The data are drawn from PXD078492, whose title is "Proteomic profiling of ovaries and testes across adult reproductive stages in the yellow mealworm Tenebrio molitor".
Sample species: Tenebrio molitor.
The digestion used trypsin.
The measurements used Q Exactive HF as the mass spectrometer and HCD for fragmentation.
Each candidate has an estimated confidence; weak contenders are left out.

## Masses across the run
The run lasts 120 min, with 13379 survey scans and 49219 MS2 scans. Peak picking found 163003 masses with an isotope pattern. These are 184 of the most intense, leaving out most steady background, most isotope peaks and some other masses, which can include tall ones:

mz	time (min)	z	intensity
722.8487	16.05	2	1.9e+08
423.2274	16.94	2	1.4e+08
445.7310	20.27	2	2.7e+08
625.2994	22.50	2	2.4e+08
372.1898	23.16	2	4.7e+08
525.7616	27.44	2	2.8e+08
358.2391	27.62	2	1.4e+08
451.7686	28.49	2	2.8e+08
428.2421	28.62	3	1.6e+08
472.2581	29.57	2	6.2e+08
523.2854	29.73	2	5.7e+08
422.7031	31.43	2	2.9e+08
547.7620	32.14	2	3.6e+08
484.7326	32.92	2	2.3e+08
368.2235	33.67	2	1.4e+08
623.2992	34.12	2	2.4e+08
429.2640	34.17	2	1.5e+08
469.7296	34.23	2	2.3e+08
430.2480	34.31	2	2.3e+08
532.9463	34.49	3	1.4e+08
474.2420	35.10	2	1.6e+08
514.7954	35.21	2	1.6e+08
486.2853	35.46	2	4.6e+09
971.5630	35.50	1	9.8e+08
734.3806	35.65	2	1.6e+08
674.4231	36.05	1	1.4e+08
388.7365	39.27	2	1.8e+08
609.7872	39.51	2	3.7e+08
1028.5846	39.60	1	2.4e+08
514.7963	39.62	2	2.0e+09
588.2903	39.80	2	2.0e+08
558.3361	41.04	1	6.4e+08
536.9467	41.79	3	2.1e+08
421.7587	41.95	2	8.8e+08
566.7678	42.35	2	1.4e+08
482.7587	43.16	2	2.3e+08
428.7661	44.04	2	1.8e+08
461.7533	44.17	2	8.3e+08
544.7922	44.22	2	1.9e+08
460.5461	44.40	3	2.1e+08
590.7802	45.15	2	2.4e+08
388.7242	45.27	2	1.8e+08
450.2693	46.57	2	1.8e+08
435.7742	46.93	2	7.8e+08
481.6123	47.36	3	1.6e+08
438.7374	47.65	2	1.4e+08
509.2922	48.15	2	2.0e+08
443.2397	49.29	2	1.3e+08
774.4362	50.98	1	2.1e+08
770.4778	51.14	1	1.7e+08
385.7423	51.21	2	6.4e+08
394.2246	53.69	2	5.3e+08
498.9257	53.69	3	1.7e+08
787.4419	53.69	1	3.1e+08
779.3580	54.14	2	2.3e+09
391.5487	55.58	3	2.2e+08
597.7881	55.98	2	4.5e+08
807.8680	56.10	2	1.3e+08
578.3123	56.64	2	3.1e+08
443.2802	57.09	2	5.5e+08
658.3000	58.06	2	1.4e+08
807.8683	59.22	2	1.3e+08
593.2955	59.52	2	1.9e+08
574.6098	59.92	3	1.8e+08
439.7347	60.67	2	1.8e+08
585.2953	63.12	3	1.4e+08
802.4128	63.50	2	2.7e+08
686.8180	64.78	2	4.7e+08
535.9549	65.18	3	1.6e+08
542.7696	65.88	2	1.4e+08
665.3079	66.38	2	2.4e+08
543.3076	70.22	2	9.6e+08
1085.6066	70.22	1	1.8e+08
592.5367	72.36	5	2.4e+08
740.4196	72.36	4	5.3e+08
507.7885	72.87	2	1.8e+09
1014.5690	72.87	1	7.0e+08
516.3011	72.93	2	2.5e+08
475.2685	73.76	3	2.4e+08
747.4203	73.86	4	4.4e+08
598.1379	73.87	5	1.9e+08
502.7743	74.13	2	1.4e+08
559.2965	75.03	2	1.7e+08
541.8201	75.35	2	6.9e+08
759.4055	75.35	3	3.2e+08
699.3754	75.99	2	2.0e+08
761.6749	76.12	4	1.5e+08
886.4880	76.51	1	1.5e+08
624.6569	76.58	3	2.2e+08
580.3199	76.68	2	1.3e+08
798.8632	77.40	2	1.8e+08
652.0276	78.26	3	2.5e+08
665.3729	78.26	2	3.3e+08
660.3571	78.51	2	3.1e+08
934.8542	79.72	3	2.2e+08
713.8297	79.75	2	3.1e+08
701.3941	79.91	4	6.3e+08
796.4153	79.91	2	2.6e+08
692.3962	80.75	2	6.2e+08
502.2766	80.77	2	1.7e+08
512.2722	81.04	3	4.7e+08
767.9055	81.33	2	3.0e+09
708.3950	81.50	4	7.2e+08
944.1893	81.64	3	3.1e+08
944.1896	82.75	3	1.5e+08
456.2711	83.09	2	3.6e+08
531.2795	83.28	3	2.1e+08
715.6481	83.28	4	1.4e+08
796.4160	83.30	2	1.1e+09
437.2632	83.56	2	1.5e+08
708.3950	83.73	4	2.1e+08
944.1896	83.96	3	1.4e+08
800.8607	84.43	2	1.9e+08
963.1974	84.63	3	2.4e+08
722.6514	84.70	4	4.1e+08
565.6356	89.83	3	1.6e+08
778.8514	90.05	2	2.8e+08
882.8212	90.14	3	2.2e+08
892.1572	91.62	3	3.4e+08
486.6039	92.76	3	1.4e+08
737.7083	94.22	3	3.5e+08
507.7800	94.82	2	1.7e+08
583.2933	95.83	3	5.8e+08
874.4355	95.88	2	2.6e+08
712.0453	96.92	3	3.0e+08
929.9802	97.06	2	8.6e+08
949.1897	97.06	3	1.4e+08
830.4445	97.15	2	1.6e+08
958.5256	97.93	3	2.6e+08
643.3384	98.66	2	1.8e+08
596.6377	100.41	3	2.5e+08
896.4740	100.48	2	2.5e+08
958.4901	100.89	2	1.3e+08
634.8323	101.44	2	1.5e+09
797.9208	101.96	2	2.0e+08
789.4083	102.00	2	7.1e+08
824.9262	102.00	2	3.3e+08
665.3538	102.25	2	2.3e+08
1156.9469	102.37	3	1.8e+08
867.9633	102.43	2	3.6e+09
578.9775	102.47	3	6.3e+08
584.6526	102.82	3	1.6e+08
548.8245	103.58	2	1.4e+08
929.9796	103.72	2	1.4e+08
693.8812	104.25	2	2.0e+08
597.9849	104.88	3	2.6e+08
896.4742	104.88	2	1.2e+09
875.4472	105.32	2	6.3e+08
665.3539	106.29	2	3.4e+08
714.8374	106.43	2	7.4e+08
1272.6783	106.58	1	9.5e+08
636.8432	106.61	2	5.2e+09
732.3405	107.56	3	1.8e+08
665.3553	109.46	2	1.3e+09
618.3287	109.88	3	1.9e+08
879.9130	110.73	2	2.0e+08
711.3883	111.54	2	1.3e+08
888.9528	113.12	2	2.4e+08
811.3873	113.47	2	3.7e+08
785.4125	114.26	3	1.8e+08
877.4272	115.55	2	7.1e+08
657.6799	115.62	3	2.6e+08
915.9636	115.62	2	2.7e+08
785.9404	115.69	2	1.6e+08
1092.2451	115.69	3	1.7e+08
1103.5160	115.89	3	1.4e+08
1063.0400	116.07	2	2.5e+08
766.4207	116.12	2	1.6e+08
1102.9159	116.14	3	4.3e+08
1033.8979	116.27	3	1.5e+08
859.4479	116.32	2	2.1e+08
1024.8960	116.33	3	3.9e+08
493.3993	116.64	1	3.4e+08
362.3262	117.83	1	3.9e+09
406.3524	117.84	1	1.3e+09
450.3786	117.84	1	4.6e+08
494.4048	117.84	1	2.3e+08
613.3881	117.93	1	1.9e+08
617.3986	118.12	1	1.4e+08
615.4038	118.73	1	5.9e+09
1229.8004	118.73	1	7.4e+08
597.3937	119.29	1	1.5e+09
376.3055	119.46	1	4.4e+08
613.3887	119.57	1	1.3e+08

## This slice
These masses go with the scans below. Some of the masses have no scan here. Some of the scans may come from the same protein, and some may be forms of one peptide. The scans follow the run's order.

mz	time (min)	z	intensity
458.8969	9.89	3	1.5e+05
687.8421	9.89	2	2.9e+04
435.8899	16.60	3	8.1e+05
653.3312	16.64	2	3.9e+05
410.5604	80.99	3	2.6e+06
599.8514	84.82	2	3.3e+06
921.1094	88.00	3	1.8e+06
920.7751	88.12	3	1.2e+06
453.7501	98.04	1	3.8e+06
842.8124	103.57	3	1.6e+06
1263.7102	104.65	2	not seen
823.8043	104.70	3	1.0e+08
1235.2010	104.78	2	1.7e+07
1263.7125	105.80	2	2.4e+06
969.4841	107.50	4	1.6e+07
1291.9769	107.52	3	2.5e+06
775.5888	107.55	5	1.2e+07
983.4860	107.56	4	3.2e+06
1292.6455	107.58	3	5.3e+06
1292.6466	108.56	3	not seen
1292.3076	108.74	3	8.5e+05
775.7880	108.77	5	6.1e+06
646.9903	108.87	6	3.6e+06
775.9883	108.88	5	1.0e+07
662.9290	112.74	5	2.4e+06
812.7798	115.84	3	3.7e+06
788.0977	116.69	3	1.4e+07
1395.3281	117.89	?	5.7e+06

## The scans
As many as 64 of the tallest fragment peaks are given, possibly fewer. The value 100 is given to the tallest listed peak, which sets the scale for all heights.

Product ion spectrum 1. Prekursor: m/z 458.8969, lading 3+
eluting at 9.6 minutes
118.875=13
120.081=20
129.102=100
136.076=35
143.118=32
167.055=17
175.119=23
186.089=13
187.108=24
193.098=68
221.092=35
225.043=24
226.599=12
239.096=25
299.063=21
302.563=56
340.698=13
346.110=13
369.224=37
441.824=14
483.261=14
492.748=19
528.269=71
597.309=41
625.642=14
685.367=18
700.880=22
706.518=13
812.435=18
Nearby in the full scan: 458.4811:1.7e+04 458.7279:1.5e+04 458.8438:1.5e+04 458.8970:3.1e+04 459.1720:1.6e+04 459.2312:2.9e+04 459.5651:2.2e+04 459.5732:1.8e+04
First choice: GYVAGDSKNNPPR
Confidence in the match: 0.99
Source protein: Elongation factor 1-alpha (GEV33_003475, A0A8J6HPS7)
Marked peaks: immonium Y (136.076), y(1) (175.119), a(2) (193.098), b(2) (221.092), y(3) (369.224), y(4) (483.261), y(9)^2+ (492.748), y(10)^2+ (528.269), y(5) (597.309), y(7) (812.435)

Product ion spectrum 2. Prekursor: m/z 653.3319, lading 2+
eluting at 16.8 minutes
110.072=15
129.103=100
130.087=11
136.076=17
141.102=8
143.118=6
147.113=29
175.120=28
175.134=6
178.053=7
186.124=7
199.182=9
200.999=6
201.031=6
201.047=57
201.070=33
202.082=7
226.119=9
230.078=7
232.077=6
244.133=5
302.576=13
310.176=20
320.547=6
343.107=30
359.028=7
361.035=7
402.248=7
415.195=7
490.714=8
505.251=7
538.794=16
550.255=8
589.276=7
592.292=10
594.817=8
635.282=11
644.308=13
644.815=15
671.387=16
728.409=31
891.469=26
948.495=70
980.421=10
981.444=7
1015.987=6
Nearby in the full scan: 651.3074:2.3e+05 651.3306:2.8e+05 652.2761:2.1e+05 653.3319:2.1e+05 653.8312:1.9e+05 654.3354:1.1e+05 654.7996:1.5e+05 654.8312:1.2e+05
First choice: NDKGYGPATQVR
Confidence in the match: 0.99
Source protein: Elongation factor 1-alpha (GEV33_003475, A0A8J6HPS7)
Marked peaks: immonium Y (136.076), y(1) (175.120), a(2) (202.082), internal GPA (226.119), b(2) (230.078), y(3) (402.248), b(4) (415.195), y(10)^2+ (538.794), b(6) (635.282), p-NH3^2+ (644.815), y(6) (671.387), y(7) (728.409), y(8) (891.469), y(9) (948.495)

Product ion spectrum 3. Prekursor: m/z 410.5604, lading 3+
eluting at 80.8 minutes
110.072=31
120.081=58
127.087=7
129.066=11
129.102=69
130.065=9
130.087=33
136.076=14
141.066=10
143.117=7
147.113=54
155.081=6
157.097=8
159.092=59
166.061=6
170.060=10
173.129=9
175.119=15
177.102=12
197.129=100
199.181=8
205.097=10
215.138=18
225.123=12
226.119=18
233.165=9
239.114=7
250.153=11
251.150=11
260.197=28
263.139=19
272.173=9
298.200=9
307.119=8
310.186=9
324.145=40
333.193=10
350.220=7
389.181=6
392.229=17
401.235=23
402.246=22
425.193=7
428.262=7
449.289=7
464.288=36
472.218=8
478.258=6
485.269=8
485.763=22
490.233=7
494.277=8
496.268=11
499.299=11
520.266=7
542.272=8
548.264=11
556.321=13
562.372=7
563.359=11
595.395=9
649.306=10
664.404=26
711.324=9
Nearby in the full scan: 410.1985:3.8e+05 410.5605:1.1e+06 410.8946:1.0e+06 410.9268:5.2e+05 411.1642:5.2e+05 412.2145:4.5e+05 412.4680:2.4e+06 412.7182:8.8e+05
First choice: ELWHTVGFIK
Confidence in the match: 0.99
Source protein: Elongation factor 1-alpha (GEV33_003475, A0A8J6HPS7)
Marked peaks: immonium H (110.072), immonium F (120.081), y(1)-H2O (129.102), y(1)-NH3 (130.087), y(1) (147.113), internal VG (157.097), immonium W (159.092), internal GF-CO (177.102), internal GF (205.097), a(2) (215.138), b(2)-H2O (225.123), internal HT (239.114), y(2) (260.197), internal WH (324.145), y(7)-H2O^2+ (392.229), y(7)^2+ (401.235), internal WHT (425.193), y(4) (464.288), y(8)-H2O^2+ (485.269), y(8)-NH3^2+ (485.763), y(8)^2+ (494.277), b(4)-H2O (548.264), y(5) (563.359), b(5)-H2O (649.306), y(6) (664.404)
Likely also present: LHVVLIGPGLGR (3+), giving y(1) (175.119), b(2) (251.150), b(3) (350.220), y(4) (402.246), b(4) (449.289), y(5) (499.299), y(6) (556.321), b(5) (562.372)

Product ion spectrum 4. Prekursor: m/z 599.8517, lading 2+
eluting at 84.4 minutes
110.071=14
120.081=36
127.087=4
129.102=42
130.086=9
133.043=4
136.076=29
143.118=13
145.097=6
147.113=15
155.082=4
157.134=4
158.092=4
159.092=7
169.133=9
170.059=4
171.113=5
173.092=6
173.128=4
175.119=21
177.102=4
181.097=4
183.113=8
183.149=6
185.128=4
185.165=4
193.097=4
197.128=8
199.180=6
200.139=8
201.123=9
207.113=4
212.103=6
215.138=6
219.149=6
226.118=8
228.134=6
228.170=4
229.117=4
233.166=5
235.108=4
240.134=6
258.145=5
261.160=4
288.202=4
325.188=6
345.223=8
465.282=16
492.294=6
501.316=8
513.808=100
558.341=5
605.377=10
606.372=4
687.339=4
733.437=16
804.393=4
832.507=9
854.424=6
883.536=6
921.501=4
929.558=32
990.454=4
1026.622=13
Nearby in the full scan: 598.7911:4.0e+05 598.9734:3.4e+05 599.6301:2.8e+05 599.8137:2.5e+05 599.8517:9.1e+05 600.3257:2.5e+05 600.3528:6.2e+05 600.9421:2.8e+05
First choice: ATPPVQLAFVR
Confidence in the match: 0.99
Source protein: Elongation factor 1-alpha (GEV33_003475, A0A8J6HPS7)
Marked peaks: immonium F (120.081), a(2) (145.097), b(2)-H2O (155.082), internal LA-CO (157.134), y(1)-NH3 (158.092), internal PV-CO (169.133), b(2) (173.092), y(1) (175.119), internal LA (185.128), internal PV (197.128), internal VQ-CO (200.139), internal VQ (228.134), internal PVQ (325.188), y(8)^2+ (465.282), y(4) (492.294), y(9)^2+ (513.808), y(5) (605.377), y(6) (733.437), y(7) (832.507), y(8) (929.558)

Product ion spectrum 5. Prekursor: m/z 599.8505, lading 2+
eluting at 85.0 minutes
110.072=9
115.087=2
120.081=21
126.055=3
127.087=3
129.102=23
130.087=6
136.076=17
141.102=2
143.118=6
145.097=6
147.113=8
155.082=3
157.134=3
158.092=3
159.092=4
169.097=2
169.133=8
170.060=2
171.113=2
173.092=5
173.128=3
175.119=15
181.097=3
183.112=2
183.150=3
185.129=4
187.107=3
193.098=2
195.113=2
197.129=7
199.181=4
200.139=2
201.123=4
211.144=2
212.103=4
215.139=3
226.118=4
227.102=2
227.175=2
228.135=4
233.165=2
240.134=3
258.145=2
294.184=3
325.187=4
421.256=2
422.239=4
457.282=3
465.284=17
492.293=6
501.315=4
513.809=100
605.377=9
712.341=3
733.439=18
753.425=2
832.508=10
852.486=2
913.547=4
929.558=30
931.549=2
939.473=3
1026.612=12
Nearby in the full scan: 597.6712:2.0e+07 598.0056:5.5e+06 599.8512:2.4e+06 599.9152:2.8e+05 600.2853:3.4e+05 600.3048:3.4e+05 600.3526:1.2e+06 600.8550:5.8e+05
The same precursor as scan 4. Recurring here: that scan's y(1), y(4), y(5), y(6), y(7), y(8), y(8)^2+ and y(9)^2+.
First choice: ATPPVQLAFVR
Confidence in the match: 0.99
Source protein: Elongation factor 1-alpha (GEV33_003475, A0A8J6HPS7)
Marked peaks: immonium F (120.081), a(2) (145.097), b(2)-H2O (155.082), internal LA-CO (157.134), y(1)-NH3 (158.092), internal PV-CO (169.133), b(2) (173.092), y(1) (175.119), internal LA (185.129), internal PP (195.113), internal PV (197.129), internal VQ-CO (200.139), internal VQ (228.135), internal PPV (294.184), internal PVQ (325.187), y(3) (421.256), internal PPVQ (422.239), y(8)^2+ (465.284), y(4) (492.293), y(9)^2+ (513.809), y(5) (605.377), y(6) (733.439), y(7) (832.508), y(8) (929.558), y(9) (1026.612)

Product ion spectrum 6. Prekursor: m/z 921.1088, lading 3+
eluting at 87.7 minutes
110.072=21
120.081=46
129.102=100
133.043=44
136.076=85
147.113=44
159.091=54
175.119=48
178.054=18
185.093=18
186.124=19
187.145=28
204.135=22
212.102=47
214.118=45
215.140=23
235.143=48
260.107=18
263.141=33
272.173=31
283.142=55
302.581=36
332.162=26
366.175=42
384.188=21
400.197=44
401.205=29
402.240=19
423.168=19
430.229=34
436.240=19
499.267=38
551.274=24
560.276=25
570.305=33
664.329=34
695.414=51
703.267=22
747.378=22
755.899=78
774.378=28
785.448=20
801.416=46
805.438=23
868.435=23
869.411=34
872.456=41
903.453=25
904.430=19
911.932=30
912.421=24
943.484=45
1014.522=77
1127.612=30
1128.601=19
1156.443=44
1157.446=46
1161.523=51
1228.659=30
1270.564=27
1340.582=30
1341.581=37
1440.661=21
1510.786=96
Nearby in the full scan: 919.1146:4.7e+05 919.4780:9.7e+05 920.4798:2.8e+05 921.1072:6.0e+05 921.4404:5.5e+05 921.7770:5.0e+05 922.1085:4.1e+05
First choice: VYC[+57.0215]GPNNSC[+57.0215]VVPNATLAAAHLDTSTK at M+1
Confidence in the match: 0.98
Source protein: Elongation factor 1-alpha (GEV33_003475, A0A8J6HPS7)
Marked peaks: immonium H (110.072), y(1)-H2O (129.102), immonium C(cam) (133.043), immonium Y (136.076), y(1) (147.113), y(3)-H2O^2+ (159.091), internal AAA (214.118), a(2) (235.143), b(2) (263.141), internal PNA (283.142), internal HLD (366.175), internal PNAT (384.188), y(7)^2+ (401.205), b(3) (423.168), y(4) (436.240), y(5) (551.274), y(15)-NH3^2+ (747.378), y(15)^2+ (755.899), y(7) (801.416), y(16)^2+ (805.438), y(8) (872.456), y(9) (943.484), y(10) (1014.522), y(11) (1127.612), y(12) (1228.659), y(15) (1510.786)

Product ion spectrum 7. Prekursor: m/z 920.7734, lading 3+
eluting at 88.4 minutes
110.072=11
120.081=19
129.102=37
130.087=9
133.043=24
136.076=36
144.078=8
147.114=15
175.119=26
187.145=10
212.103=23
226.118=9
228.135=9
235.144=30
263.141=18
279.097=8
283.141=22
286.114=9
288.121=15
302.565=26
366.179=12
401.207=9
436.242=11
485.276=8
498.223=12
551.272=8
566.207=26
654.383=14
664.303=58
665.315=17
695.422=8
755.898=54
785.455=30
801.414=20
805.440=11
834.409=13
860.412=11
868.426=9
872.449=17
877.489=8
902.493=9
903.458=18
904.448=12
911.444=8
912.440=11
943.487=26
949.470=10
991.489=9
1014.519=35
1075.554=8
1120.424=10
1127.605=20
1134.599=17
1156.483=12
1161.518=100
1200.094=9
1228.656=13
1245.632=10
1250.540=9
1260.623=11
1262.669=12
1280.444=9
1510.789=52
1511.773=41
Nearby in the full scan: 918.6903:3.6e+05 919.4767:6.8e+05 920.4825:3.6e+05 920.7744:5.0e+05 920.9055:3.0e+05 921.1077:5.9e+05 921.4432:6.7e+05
First choice: VYC[+57.0215]GPNNSC[+57.0215]VVPNATLAAAHLDTSTK
Confidence in the match: 0.90
Source protein: Elongation factor 1-alpha (GEV33_003475, A0A8J6HPS7)
Marked peaks: immonium H (110.072), y(1)-H2O (129.102), y(1)-NH3 (130.087), immonium C(cam) (133.043), immonium Y (136.076), y(1) (147.114), a(2) (235.144), b(2) (263.141), internal PNA (283.141), internal HLD (366.179), y(7)^2+ (401.207), y(4) (436.242), y(5) (551.272), y(15)^2+ (755.898), y(7) (801.414), y(16)^2+ (805.440), y(8) (872.449), y(9) (943.487), y(10) (1014.519), y(11) (1127.605), y(12) (1228.656), b(11) (1250.540), y(15) (1510.789)

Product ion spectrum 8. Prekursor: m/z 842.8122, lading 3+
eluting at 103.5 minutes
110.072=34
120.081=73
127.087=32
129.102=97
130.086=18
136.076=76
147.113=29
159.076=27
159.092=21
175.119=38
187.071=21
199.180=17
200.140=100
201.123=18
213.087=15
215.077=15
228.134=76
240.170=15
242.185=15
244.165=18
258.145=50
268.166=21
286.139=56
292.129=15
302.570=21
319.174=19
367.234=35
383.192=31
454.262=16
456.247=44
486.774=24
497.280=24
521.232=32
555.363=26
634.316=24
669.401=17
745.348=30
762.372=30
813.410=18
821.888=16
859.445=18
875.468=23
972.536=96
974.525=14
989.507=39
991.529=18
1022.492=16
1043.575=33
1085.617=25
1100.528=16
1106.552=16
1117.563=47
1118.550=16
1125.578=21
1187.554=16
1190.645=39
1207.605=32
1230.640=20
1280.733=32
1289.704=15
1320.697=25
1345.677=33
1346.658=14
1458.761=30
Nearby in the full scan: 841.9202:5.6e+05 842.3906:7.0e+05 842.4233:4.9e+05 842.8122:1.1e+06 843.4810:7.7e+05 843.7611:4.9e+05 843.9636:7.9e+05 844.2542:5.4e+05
First choice: [+57.0215]-VETGVLKPGTVVVFAPANITTEVK
Confidence in the match: 0.30
Lower-ranked matches: VE[+57.0215]TGVLKPGTVVVFAPANITTEVK, probability 0.10
The site of the modification is ambiguous.
Source protein: Elongation factor 1-alpha (GEV33_003475, A0A8J6HPS7), if the peptide is right
Marked peaks under the best match: immonium F (120.081), a(1) (129.102), y(1)-NH3 (130.086), y(1) (147.113), a(2) (258.145), b(2) (286.139), internal PGTVV (454.262), y(9)^2+ (486.774), y(8) (875.468), y(9) (972.536), y(10) (1043.575), y(11) (1190.645), y(12) (1289.704)

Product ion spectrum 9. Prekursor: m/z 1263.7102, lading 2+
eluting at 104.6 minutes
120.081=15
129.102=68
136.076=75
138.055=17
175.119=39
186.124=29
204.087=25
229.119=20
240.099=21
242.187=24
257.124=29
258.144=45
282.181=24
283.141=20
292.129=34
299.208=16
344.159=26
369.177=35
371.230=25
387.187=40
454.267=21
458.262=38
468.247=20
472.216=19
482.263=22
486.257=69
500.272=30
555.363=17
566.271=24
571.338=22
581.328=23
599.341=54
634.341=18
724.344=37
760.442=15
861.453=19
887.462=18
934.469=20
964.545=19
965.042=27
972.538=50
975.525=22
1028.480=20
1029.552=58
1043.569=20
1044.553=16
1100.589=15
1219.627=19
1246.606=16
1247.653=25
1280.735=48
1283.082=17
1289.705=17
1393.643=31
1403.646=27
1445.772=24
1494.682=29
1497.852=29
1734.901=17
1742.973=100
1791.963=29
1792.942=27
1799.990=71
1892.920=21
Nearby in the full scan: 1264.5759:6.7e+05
First choice: VETGVLKPGTVVVFAPANITTE[+57.0215]VK
Confidence in the match: 0.35
Source protein: Elongation factor 1-alpha (GEV33_003475, A0A8J6HPS7), if the peptide is right
Marked peaks: immonium F (120.081), y(1)-H2O (129.102), b(2) (229.119), internal TGV (258.144), internal PAN (283.141), b(4)-H2O (369.177), internal TGVL (371.230), b(4) (387.187), internal PGTVV (454.267), a(5) (458.262), b(5)-H2O (468.247), b(5) (486.257), b(6)-H2O (581.328), b(6) (599.341), y(5) (634.341), y(7) (861.453), y(18)^2+ (964.545), y(18)^2+ M+1 (965.042), y(9) (1029.552), y(10) (1100.589), y(11) (1247.653), y(13) (1445.772), b(15) (1497.852), y(17) (1799.990)

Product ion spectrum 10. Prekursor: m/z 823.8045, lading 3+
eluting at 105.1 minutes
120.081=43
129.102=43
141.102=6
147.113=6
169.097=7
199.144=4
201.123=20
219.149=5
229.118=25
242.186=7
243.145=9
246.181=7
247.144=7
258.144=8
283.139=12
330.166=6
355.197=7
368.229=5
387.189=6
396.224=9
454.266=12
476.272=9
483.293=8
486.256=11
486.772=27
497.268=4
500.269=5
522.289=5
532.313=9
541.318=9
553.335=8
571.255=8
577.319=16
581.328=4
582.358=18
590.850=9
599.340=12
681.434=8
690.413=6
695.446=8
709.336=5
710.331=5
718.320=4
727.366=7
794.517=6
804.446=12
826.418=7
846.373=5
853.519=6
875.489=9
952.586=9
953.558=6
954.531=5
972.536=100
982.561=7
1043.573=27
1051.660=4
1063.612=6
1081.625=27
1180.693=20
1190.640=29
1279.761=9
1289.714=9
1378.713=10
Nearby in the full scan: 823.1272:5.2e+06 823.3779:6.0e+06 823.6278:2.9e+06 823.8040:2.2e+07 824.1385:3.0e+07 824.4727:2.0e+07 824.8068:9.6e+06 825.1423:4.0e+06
First choice: VETGVLKPGTVVVFAPANITTEVK
Confidence in the match: 0.99
Source protein: Elongation factor 1-alpha (GEV33_003475, A0A8J6HPS7)
Marked peaks: immonium F (120.081), y(1)-H2O (129.102), internal AP-CO (141.102), y(1) (147.113), internal AP (169.097), internal VV (199.144), a(2) (201.123), internal VF-CO (219.149), b(2) (229.118), internal LK (242.186), y(2) (246.181), internal VF (247.144), internal TGV (258.144), internal PAN (283.139), b(3) (330.166), internal PGTV (355.197), b(4) (387.189), internal PANI (396.224), internal PGTVV (454.266), y(4) (476.272), b(5) (486.256), y(9)^2+ (486.772), internal PANIT (497.268), y(10)^2+ (522.289), b(11)-H2O^2+ (532.313), b(11)^2+ (541.318), internal PGTVVV (553.335), y(5) (577.319), b(6)-H2O (581.328), b(12)^2+ (590.850), b(6) (599.340), y(7) (804.446), y(8) (875.489), y(9)-H2O (954.531), y(9) (972.536), b(10) (982.561), y(10) (1043.573), b(11)-H2O (1063.612), b(11) (1081.625), b(12) (1180.693), y(11) (1190.640), b(13) (1279.761), y(12) (1289.714)

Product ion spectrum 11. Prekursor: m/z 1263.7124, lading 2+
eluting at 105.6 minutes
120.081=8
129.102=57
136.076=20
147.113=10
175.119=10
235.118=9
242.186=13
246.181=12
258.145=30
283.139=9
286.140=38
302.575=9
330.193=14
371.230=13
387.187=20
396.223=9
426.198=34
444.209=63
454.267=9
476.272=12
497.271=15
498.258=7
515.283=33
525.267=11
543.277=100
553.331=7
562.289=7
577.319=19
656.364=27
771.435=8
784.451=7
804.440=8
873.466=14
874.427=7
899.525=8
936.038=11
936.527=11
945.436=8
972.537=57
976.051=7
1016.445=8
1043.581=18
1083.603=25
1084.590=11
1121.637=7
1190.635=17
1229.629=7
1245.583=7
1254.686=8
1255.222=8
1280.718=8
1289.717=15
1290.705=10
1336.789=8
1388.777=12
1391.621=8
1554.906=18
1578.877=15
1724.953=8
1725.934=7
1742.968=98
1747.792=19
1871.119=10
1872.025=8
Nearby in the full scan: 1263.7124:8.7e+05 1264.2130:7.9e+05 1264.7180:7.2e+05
Compared with scan 10, this peptide measures about 57.02 Da heavier. Recurring here: that scan's y(2), y(4), y(5), y(7), y(9), y(10), y(11) and y(12). Shifted by that mass: that scan's b(2) to 286.140, b(3) to 387.187, b(4) to 444.209, b(5) to 543.277, b(6) to 656.364.
First choice: [+57.0215]-VETGVLKPGTVVVFAPANITTEVK
Confidence in the match: 0.75
Source protein: Elongation factor 1-alpha (GEV33_003475, A0A8J6HPS7), if the peptide is right
Marked peaks: immonium F (120.081), a(1) (129.102), y(1) (147.113), internal LK (242.186), y(2) (246.181), a(2) (258.145), internal PAN (283.139), b(2) (286.140), internal TGVL (371.230), b(3) (387.187), internal PANI (396.223), b(4)-H2O (426.198), b(4) (444.209), internal PGTVV (454.267), y(4) (476.272), internal PANIT (497.271), a(5) (515.283), b(5)-H2O (525.267), b(5) (543.277), internal PGTVVV (553.331), y(5) (577.319), b(6) (656.364), b(7) (784.451), y(7) (804.440), y(18)^2+ (936.038), y(9) (972.537), y(10) (1043.581), y(11) (1190.635), y(12) (1289.717), b(13) (1336.789), y(13) (1388.777), b(15) (1554.906), y(17)-H2O (1724.953), y(17)-NH3 (1725.934), y(17) (1742.968)

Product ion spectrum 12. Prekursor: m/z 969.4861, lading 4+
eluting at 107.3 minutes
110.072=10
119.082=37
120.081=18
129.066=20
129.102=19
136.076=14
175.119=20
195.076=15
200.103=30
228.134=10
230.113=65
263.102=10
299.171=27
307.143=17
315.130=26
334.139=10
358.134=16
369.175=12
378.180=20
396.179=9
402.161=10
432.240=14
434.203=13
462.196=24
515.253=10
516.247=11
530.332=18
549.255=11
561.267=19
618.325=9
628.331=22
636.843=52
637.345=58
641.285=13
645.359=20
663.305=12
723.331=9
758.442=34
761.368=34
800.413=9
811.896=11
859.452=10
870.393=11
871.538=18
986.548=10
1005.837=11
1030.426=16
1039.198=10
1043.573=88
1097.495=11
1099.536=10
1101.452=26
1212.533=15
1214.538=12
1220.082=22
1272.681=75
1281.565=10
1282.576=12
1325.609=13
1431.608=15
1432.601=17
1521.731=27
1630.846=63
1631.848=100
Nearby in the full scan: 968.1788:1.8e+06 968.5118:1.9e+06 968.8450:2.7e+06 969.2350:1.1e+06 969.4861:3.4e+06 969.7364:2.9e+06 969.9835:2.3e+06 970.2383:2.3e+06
First choice: GAADFVAQVIVLNHPGQISNGYTPVLDC[+57.0215]HTAHIAC[+57.0215]K at M+1
Confidence in the match: 0.90
Source protein: Elongation factor 1-alpha (GEV33_003475, A0A8J6HPS7)
Marked peaks: immonium H (110.072), immonium F (120.081), b(2) (129.066), y(1)-H2O (129.102), immonium Y (136.076), b(3) (200.103), internal VAQ (299.171), y(2) (307.143), b(4) (315.130), internal ADF (334.139), y(3) (378.180), a(5) (434.203), b(5) (462.196), y(9)^2+ (549.255), b(6) (561.267), y(5) (628.331), y(11)^2+ (663.305), y(13)^2+ (761.368), y(7) (800.413), y(14)^2+ (811.896), b(17)^2+ (859.452), y(27)^3+ (1005.837), y(9) (1097.495), y(10) (1212.533), y(22)^2+ (1220.082), y(11) (1325.609), y(13) (1521.731)

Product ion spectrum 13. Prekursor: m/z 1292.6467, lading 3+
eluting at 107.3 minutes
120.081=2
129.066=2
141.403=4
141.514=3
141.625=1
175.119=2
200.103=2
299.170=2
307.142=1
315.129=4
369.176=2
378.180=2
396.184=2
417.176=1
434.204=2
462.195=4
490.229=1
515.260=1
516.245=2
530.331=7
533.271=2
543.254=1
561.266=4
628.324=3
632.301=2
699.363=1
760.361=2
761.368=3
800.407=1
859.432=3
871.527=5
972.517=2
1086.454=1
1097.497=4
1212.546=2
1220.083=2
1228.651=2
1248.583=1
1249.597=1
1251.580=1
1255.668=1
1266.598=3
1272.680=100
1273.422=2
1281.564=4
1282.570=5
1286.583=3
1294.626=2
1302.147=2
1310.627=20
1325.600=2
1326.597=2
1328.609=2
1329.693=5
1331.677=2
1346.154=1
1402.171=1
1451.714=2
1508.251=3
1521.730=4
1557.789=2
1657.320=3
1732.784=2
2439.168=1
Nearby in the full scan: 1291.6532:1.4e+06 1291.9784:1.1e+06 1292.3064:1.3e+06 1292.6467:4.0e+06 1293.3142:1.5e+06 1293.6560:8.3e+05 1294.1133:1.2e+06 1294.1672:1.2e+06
First choice: GAADFVAQVIVLNHPGQISNGYTPVLDC[+57.0215]HTAHIAC[+57.0215]K at M+2
Confidence in the match: 0.99
Source protein: Elongation factor 1-alpha (GEV33_003475, A0A8J6HPS7)
Marked peaks: immonium F (120.081), b(2) (129.066), b(3) (200.103), internal VAQ (299.170), y(2) (307.142), b(4) (315.129), y(3) (378.180), a(5) (434.204), b(5) (462.195), a(6) (533.271), b(6)-H2O (543.254), b(6) (561.266), y(5) (628.324), b(7) (632.301), y(6) (699.363), b(8) (760.361), y(13)^2+ (761.368), y(7) (800.407), b(9) (859.432), b(10) (972.517), y(9) (1097.497), y(22)^2+ (1220.083), y(11) (1325.600), y(11) M+1 (1326.597), y(25)^2+ (1402.171), y(26)^2+ (1451.714), y(27)^2+ (1508.251), y(13) (1521.730), y(28)^2+ (1557.789), y(30)^2+ (1657.320), y(22) (2439.168)

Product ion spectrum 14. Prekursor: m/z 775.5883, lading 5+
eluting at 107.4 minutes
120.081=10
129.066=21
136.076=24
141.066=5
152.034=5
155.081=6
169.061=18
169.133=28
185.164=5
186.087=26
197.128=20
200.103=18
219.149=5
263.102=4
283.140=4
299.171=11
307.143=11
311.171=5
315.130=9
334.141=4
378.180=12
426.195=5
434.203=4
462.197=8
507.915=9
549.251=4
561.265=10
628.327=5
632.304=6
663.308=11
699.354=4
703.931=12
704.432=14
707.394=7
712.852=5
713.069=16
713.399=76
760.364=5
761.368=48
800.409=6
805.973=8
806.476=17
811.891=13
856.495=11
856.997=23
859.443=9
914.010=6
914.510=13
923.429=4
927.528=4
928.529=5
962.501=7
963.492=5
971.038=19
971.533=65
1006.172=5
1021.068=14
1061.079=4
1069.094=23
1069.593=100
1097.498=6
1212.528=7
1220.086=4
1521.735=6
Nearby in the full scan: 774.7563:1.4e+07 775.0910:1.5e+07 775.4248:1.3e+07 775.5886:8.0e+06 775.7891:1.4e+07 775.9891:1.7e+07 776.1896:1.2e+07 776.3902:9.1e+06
First choice: GAADFVAQVIVLNHPGQISNGYTPVLDC[+57.0215]HTAHIAC[+57.0215]K
Confidence in the match: 0.99
Source protein: Elongation factor 1-alpha (GEV33_003475, A0A8J6HPS7)
Marked peaks: immonium F (120.081), b(2) (129.066), immonium Y (136.076), b(3) (200.103), internal PGQ (283.140), internal VAQ (299.171), y(2) (307.143), b(4) (315.130), internal ADF (334.141), y(3) (378.180), a(5) (434.203), b(5) (462.197), y(13)^3+ (507.915), y(9)^2+ (549.251), b(6) (561.265), y(5) (628.327), b(7) (632.304), y(11)^2+ (663.308), y(6) (699.354), y(12)^2+ (712.852), b(8) (760.364), y(13)^2+ (761.368), y(7) (800.409), y(14)^2+ (811.891), y(9) (1097.498), y(10) (1212.528), y(22)^2+ (1220.086), y(13) (1521.735)

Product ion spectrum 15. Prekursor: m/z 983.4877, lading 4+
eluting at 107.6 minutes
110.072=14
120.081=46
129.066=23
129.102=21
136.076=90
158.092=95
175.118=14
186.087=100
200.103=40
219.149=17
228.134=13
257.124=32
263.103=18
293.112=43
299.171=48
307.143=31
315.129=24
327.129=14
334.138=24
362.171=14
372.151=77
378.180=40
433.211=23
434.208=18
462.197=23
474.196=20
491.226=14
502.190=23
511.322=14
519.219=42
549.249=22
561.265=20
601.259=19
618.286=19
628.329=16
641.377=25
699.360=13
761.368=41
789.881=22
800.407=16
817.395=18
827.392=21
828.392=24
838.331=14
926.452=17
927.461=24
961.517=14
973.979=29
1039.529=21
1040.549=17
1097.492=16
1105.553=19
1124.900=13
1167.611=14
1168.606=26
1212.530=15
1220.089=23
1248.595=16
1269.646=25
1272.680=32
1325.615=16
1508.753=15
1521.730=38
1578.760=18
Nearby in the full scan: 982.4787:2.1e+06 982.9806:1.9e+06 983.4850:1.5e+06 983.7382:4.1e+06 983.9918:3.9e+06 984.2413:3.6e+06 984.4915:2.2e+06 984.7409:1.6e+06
First choice: [+57.0215]-GAADFVAQVIVLNHPGQISNGYTPVLDC[+57.0215]HTAHIAC[+57.0215]K
Confidence in the match: 0.40
Source protein: Elongation factor 1-alpha (GEV33_003475, A0A8J6HPS7), if the peptide is right
Marked peaks: immonium H (110.072), immonium F (120.081), y(1)-H2O (129.102), immonium Y (136.076), a(2) (158.092), b(2) (186.087), internal AQ (200.103), internal QV (228.134), b(3) (257.124), internal DF (263.103), internal VAQ (299.171), y(2) (307.143), internal ADF (334.138), internal DFV (362.171), b(4) (372.151), y(3) (378.180), internal ADFV (433.211), a(5) (491.226), b(5) (519.219), y(9)^2+ (549.249), b(6) (618.286), y(5) (628.329), y(6) (699.360), y(13)^2+ (761.368), y(7) (800.407), b(8) (817.395), y(9) (1097.492), y(10) (1212.530), y(22)^2+ (1220.089), y(11) (1325.615), y(13) (1521.730)

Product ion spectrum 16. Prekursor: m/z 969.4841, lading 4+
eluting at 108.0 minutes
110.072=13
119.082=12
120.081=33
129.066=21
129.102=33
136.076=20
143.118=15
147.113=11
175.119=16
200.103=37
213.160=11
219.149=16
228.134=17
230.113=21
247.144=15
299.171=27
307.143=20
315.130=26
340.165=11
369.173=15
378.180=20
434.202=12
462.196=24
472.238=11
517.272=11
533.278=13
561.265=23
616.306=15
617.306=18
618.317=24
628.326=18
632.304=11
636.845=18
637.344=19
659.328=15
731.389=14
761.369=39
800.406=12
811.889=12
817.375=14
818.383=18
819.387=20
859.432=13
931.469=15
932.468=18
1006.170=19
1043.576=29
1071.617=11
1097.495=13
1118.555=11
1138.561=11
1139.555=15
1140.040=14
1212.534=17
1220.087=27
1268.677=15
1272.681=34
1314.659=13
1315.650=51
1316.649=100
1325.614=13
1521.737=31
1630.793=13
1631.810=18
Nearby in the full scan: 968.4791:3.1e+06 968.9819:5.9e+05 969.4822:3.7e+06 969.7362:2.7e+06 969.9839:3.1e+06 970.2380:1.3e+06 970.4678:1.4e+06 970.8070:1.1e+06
First choice: GAADFVAQVIVLNHPGQISNGYTPVLDC[+57.0215]HTAHIAC[+57.0215]K at M+1
Confidence in the match: 0.85
Lower-ranked matches: GAADFVAQVIVLN[+0.9840]HPGQISNGYTPVLDC[+57.0215]HTAHIAC[+57.0215]K, probability 0.05
The 1 Da shift has two readings: isotope or deamidation.
Source protein: Elongation factor 1-alpha (GEV33_003475, A0A8J6HPS7)
Marked peaks under the best match: immonium H (110.072), immonium F (120.081), b(2) (129.066), y(1)-H2O (129.102), immonium Y (136.076), y(1) (147.113), b(3) (200.103), internal VAQ (299.171), y(2) (307.143), b(4) (315.130), y(3) (378.180), a(5) (434.202), b(5) (462.196), b(6) (561.265), y(5) (628.326), b(7) (632.304), y(13)^2+ (761.369), y(7) (800.406), y(14)^2+ (811.889), b(9) (859.432), y(9) (1097.495), y(10) (1212.534), y(22)^2+ (1220.087), y(11) (1325.614), y(13) (1521.737)

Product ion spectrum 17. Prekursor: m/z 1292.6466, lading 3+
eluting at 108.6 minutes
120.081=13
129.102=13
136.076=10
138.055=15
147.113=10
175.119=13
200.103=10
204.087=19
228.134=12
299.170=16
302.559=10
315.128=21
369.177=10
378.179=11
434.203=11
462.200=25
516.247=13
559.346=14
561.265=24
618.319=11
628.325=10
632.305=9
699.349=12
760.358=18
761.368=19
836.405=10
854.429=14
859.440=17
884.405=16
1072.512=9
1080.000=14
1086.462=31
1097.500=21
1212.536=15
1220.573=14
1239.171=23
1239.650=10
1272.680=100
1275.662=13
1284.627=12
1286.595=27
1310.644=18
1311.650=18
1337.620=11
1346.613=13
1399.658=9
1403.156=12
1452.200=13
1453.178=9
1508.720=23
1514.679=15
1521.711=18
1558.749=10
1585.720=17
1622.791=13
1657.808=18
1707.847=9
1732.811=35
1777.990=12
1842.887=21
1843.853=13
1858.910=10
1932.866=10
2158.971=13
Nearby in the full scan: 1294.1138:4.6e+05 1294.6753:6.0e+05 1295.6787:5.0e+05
First choice: GAADFVAQVIVLNHPGQISN[+0.9840]GYTPVLDC[+57.0215]HTAHIAC[+57.0215]K at M+1
Confidence in the match: 0.85
Source protein: Elongation factor 1-alpha (GEV33_003475, A0A8J6HPS7)
Marked peaks: immonium F (120.081), y(1)-H2O (129.102), immonium Y (136.076), y(1) (147.113), b(3) (200.103), internal VAQ (299.170), b(4) (315.128), y(3) (378.179), a(5) (434.203), b(5) (462.200), b(6) (561.265), y(5) (628.325), b(7) (632.305), y(6) (699.349), b(8) (760.358), y(13)^2+ (761.368), b(9) (859.440), y(15)-H2O^2+ (884.405), y(9) (1097.500), y(10) (1212.536), y(22)^2+ (1220.573), b(25)^2+ (1275.662), y(24)-NH3^2+ (1337.620), y(26)^2+ (1452.200), y(27)^2+ (1508.720), y(13) (1521.711), y(14) (1622.791), y(30)^2+ (1657.808), y(16) (1842.887)

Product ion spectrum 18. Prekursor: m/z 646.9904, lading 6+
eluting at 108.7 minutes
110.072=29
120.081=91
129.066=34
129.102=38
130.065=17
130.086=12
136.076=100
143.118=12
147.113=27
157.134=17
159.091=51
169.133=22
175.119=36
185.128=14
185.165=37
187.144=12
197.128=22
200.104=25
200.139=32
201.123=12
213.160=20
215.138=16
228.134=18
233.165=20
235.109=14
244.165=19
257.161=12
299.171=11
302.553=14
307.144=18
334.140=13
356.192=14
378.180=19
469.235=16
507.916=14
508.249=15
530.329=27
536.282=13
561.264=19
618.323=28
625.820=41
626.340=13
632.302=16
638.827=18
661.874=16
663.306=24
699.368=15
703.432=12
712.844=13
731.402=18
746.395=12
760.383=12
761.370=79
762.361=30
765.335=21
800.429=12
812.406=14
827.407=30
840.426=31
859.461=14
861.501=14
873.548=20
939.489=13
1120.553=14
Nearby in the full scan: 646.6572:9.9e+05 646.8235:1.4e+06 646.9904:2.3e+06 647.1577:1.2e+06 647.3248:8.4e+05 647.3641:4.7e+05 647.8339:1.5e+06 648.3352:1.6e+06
First choice: GAADFVAQVIVLNHPGQISN[+0.9840]GYTPVLDC[+57.0215]HTAHIAC[+57.0215]K at M+2
Confidence in the match: 0.80
Lower-ranked matches: GAADFVAQVIVLN[+0.9840]HPGQISNGYTPVLDC[+57.0215]HTAHIAC[+57.0215]K at M+2, probability 0.05
Source protein: Elongation factor 1-alpha (GEV33_003475, A0A8J6HPS7)
Marked peaks under the best match: immonium H (110.072), immonium F (120.081), b(2) (129.066), y(1)-H2O (129.102), y(1)-NH3 (130.086), immonium Y (136.076), y(1) (147.113), b(3) (200.104), internal VAQ (299.171), y(2) (307.144), internal ADF (334.140), y(3) (378.180), y(8)^2+ (469.235), y(13)^3+ (507.916), y(13)^3+ M+1 (508.249), b(6) (561.264), b(7) (632.302), y(11)^2+ (663.306), y(6) (699.368), y(12)^2+ (712.844), y(13)^2+ (761.370), b(17)^2+ (859.461)

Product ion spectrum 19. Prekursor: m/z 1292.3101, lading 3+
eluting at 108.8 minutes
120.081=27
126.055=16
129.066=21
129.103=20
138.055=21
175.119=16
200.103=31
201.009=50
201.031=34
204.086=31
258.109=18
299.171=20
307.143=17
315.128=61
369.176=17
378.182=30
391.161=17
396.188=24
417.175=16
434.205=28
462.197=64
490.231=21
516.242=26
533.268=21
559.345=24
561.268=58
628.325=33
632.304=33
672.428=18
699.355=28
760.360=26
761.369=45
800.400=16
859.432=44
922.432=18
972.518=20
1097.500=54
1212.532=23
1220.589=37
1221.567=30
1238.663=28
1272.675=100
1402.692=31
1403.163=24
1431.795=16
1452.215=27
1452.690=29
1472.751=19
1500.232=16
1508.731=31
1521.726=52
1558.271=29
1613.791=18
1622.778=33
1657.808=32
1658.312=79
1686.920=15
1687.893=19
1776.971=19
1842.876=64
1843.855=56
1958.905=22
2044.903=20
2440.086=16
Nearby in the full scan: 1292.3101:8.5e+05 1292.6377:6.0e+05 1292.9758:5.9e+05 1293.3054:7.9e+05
Relative to scan 14, this peptide measures about 1.00 Da heavier. Recurring here: scan 14's y(3), y(5), y(6), y(7), y(9), y(10), y(13) and y(13)^2+. Moved by the same mass, divided by the ion's charge: that scan's y(22)^2+ to 1220.589.
First choice: GAADFVAQVIVLNHPGQISN[+0.9840]GYTPVLDC[+57.0215]HTAHIAC[+57.0215]K
Confidence in the match: 0.85
Source protein: Elongation factor 1-alpha (GEV33_003475, A0A8J6HPS7)
Marked peaks: immonium F (120.081), b(2) (129.066), y(1)-H2O (129.103), b(3) (200.103), internal AAD (258.109), internal VAQ (299.171), y(2) (307.143), b(4) (315.128), y(3) (378.182), a(5) (434.205), b(5) (462.197), a(6) (533.268), b(6) (561.268), y(5) (628.325), b(7) (632.304), y(6) (699.355), b(8) (760.360), y(13)^2+ (761.369), y(7) (800.400), b(9) (859.432), b(10) (972.518), y(9) (1097.500), y(10) (1212.532), y(22)^2+ (1220.589), y(25)^2+ (1402.692), y(26)^2+ (1452.215), y(27)-NH3^2+ (1500.232), y(27)^2+ (1508.731), y(13) (1521.726), y(28)^2+ (1558.271), y(29)-NH3^2+ (1613.791), y(14) (1622.778), y(30)^2+ (1657.808), y(30)^2+ M+1 (1658.312), y(16) (1842.876), y(18) (2044.903)

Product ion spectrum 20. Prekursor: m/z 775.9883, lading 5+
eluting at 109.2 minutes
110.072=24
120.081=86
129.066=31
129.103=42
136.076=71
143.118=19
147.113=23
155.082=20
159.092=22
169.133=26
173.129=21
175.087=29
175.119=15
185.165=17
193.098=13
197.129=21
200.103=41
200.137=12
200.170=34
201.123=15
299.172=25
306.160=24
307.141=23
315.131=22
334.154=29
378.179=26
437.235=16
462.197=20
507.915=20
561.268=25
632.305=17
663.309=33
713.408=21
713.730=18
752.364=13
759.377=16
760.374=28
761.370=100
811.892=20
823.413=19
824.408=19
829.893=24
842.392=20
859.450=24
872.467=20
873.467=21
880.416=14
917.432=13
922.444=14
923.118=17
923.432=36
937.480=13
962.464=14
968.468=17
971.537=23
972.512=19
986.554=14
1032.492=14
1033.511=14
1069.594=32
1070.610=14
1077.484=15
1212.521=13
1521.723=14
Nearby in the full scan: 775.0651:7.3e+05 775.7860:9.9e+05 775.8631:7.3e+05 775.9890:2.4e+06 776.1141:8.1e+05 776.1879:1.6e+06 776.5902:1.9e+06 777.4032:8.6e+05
First choice: GAADFVAQVIVLNHPGQISN[+0.9840]GYTPVLDC[+57.0215]HTAHIAC[+57.0215]K at M+1
Confidence in the match: 0.70
Lower-ranked matches: GAADFVAQVIVLNHPGQISNGYTPVLDC[+57.0215]HTAHIAC[+57.0215]K at M+2, probability 0.15
The 1 Da shift has two readings: isotope or deamidation.
Source protein: Elongation factor 1-alpha (GEV33_003475, A0A8J6HPS7)
Marked peaks under the best match: immonium H (110.072), immonium F (120.081), b(2) (129.066), y(1)-H2O (129.103), immonium Y (136.076), y(1) (147.113), internal PG (155.082), internal PV-CO (169.133), internal IS-CO (173.129), internal PV (197.129), b(3) (200.103), internal IS (201.123), internal VAQ (299.172), y(2) (307.141), b(4) (315.131), y(3) (378.179), b(5) (462.197), y(13)^3+ (507.915), b(6) (561.268), b(7) (632.305), y(11)^2+ (663.309), y(13)-H2O^2+ (752.364), b(8) (760.374), y(13)^2+ (761.370), y(14)^2+ (811.892), b(9)-NH3 (842.392), b(17)^2+ (859.450), y(8) (937.480), y(26)^3+ (968.468), b(10) (972.512), y(10) (1212.521), y(13) (1521.723)

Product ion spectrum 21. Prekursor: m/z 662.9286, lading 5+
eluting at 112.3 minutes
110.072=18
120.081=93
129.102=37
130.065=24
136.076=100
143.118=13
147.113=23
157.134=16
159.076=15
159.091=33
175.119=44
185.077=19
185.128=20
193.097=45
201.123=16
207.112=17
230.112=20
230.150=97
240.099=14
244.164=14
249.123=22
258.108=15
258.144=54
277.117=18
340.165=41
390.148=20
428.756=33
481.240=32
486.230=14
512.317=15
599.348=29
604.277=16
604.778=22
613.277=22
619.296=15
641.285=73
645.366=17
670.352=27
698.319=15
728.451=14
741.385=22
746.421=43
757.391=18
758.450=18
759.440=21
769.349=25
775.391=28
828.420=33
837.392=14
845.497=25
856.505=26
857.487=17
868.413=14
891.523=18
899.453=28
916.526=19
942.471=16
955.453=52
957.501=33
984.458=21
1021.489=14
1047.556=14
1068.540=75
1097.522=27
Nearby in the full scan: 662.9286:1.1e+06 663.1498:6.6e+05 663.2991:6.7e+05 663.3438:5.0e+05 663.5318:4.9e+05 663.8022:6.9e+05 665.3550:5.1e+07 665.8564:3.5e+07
First choice: QEPSGENALDEVKKEEGDALSALASAALDHSK at M+1
Confidence in the match: 0.60
Source protein: Elongation factor 1-alpha (GEV33_003475, A0A8J6HPS7), if the peptide is right
Marked peaks: immonium H (110.072), y(1)-H2O (129.102), y(1) (147.113), a(2) (230.112), b(2)-H2O (240.099), b(2) (258.108), y(4) (486.230), y(6) (670.352), y(7) (741.385), y(8) (828.420), y(9) (899.453)

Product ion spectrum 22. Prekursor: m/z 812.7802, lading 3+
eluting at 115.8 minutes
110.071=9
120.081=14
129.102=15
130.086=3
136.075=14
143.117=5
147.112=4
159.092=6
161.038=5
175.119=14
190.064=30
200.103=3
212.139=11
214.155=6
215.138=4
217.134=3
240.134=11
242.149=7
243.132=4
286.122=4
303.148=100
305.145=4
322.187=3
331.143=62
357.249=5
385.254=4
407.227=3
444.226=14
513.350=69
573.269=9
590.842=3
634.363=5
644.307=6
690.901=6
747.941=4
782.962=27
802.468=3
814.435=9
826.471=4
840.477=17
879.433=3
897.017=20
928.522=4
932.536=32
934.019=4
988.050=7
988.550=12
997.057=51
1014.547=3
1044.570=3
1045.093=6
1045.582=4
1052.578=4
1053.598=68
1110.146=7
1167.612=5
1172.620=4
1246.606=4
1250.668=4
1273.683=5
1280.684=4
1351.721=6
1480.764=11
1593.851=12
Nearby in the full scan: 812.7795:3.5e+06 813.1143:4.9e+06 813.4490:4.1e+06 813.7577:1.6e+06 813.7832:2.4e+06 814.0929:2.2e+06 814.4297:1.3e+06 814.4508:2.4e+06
First choice: [+57.0215]-C[+57.0215]LIEALDAILSPTRPTDKPLR
Confidence in the match: 0.70
Source protein: Elongation factor 1-alpha (GEV33_003475, A0A8J6HPS7), if the peptide is right
Marked peaks: y(1) (175.119), a(1) (190.064), internal IE-CO (215.138), internal IE (243.132), a(2) (303.148), b(2) (331.143), y(3) (385.254), b(3) (444.226), y(4) (513.350), b(4) (573.269), y(10)^2+ (590.842), y(11)^2+ (634.363), b(5) (644.307), y(12)^2+ (690.901), y(14)^2+ (782.962), y(7) (826.471), y(15)^2+ (840.477), y(16)^2+ (897.017), y(17)^2+ (932.536), y(18)-H2O^2+ (988.050), y(18)-NH3^2+ (988.550), y(18)^2+ (997.057), y(19)-NH3^2+ (1045.093), y(19)^2+ (1053.598), y(20)^2+ (1110.146)

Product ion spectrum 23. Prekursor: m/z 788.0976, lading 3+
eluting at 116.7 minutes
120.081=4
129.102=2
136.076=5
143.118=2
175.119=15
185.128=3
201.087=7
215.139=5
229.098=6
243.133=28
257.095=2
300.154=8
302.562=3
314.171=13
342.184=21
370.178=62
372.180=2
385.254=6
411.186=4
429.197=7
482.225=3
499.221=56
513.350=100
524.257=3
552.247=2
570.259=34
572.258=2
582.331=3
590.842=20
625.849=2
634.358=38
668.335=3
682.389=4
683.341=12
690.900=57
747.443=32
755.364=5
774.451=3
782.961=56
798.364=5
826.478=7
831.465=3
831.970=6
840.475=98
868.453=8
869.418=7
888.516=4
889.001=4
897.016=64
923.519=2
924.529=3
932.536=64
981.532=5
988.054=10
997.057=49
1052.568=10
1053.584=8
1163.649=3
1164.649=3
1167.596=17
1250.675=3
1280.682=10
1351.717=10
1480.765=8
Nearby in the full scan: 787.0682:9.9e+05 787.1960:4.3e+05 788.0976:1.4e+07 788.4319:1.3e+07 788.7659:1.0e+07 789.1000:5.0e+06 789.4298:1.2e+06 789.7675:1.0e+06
First choice: C[+39.9949]LIEALDAILSPTRPTDKPLR
Confidence in the match: 0.75
Source protein: Elongation factor 1-alpha (GEV33_003475, A0A8J6HPS7), if the peptide is right
Marked peaks: y(1) (175.119), internal AL (185.128), internal EA (201.087), internal IE-CO (215.139), a(2) (229.098), internal IE (243.133), b(2) (257.095), internal ALD (300.154), internal IEA (314.171), a(3) (342.184), b(3) (370.178), y(3) (385.254), internal EALD (429.197), b(4) (499.221), y(4) (513.350), b(5)-H2O (552.247), b(5) (570.259), y(10)-NH3^2+ (582.331), y(10)^2+ (590.842), y(11)-NH3^2+ (625.849), y(11)^2+ (634.358), internal PTRPTD (668.335), y(12)-NH3^2+ (682.389), b(6) (683.341), y(12)^2+ (690.900), y(13)^2+ (747.443), y(14)-NH3^2+ (774.451), y(14)^2+ (782.961), b(7) (798.364), y(7) (826.478), y(15)-H2O^2+ (831.465), y(15)^2+ (840.475), y(16)^2+ (897.016), y(17)^2+ (932.536), y(18)-H2O^2+ (988.054), y(18)^2+ (997.057), y(10)-NH3 (1163.649), y(10)-NH3 M+1 (1164.649), y(11)-NH3 (1250.675)

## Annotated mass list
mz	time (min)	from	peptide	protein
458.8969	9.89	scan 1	GYVAGDSKNNPPR	Elongation factor 1-alpha (A0A8J6HPS7)
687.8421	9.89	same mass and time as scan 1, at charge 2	GYVAGDSKNNPPR	Elongation factor 1-alpha (A0A8J6HPS7)
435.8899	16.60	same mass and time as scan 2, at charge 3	NDKGYGPATQVR	Elongation factor 1-alpha (A0A8J6HPS7)
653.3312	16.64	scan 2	NDKGYGPATQVR	Elongation factor 1-alpha (A0A8J6HPS7)
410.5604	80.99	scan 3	ELWHTVGFIK	Elongation factor 1-alpha (A0A8J6HPS7)
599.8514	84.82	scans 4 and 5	ATPPVQLAFVR	Elongation factor 1-alpha (A0A8J6HPS7)
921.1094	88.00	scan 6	VYC[+57.0215]GPNNSC[+57.0215]VVPNATLAAAHLDTSTK at M+1	Elongation factor 1-alpha (A0A8J6HPS7)
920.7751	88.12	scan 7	VYC[+57.0215]GPNNSC[+57.0215]VVPNATLAAAHLDTSTK	Elongation factor 1-alpha (A0A8J6HPS7)
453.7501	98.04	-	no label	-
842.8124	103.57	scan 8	[+57.0215]-VETGVLKPGTVVVFAPANITTEVK (only a guess)	Elongation factor 1-alpha (A0A8J6HPS7), if the peptide is right
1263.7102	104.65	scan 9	VETGVLKPGTVVVFAPANITTE[+57.0215]VK (only a guess)	Elongation factor 1-alpha (A0A8J6HPS7), if the peptide is right
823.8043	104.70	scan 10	VETGVLKPGTVVVFAPANITTEVK	Elongation factor 1-alpha (A0A8J6HPS7)
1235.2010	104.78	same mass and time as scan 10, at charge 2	VETGVLKPGTVVVFAPANITTEVK	Elongation factor 1-alpha (A0A8J6HPS7)
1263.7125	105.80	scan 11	[+57.0215]-VETGVLKPGTVVVFAPANITTEVK (uncertain)	Elongation factor 1-alpha (A0A8J6HPS7), if the peptide is right
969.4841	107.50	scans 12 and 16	GAADFVAQVIVLNHPGQISNGYTPVLDC[+57.0215]HTAHIAC[+57.0215]K at M+1	Elongation factor 1-alpha (A0A8J6HPS7)
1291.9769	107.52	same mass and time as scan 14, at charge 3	GAADFVAQVIVLNHPGQISNGYTPVLDC[+57.0215]HTAHIAC[+57.0215]K	Elongation factor 1-alpha (A0A8J6HPS7)
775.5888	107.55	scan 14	GAADFVAQVIVLNHPGQISNGYTPVLDC[+57.0215]HTAHIAC[+57.0215]K	Elongation factor 1-alpha (A0A8J6HPS7)
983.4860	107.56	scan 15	[+57.0215]-GAADFVAQVIVLNHPGQISNGYTPVLDC[+57.0215]HTAHIAC[+57.0215]K (only a guess)	Elongation factor 1-alpha (A0A8J6HPS7), if the peptide is right
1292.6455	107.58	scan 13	GAADFVAQVIVLNHPGQISNGYTPVLDC[+57.0215]HTAHIAC[+57.0215]K at M+2	Elongation factor 1-alpha (A0A8J6HPS7)
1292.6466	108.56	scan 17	GAADFVAQVIVLNHPGQISN[+0.9840]GYTPVLDC[+57.0215]HTAHIAC[+57.0215]K at M+1	Elongation factor 1-alpha (A0A8J6HPS7)
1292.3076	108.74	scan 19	GAADFVAQVIVLNHPGQISN[+0.9840]GYTPVLDC[+57.0215]HTAHIAC[+57.0215]K	Elongation factor 1-alpha (A0A8J6HPS7)
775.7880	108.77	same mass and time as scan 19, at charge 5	GAADFVAQVIVLNHPGQISN[+0.9840]GYTPVLDC[+57.0215]HTAHIAC[+57.0215]K	Elongation factor 1-alpha (A0A8J6HPS7)
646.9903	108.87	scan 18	GAADFVAQVIVLNHPGQISN[+0.9840]GYTPVLDC[+57.0215]HTAHIAC[+57.0215]K at M+2 (uncertain)	Elongation factor 1-alpha (A0A8J6HPS7)
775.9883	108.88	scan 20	GAADFVAQVIVLNHPGQISN[+0.9840]GYTPVLDC[+57.0215]HTAHIAC[+57.0215]K at M+1 (uncertain)	Elongation factor 1-alpha (A0A8J6HPS7)
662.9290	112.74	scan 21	QEPSGENALDEVKKEEGDALSALASAALDHSK at M+1 (uncertain)	Elongation factor 1-alpha (A0A8J6HPS7), if the peptide is right
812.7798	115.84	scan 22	[+57.0215]-C[+57.0215]LIEALDAILSPTRPTDKPLR (uncertain)	Elongation factor 1-alpha (A0A8J6HPS7), if the peptide is right
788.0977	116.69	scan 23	C[+39.9949]LIEALDAILSPTRPTDKPLR (uncertain)	Elongation factor 1-alpha (A0A8J6HPS7), if the peptide is right
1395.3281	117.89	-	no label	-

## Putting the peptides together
- Scans 1, 2, 3, 4, 5, 6, 7, 10, 12, 13, 14, 16, 17, 18, 19 and 20: 7 peptides of Elongation factor 1-alpha (GEV33_003475, A0A8J6HPS7). These scans cover residues 2051-2074, 2107-2155, 3237-3246, 3359-3395 and 3406-3417 of its 3450 residues. Scans 8, 9, 11, 15, 21, 22 and 23 may belong here too.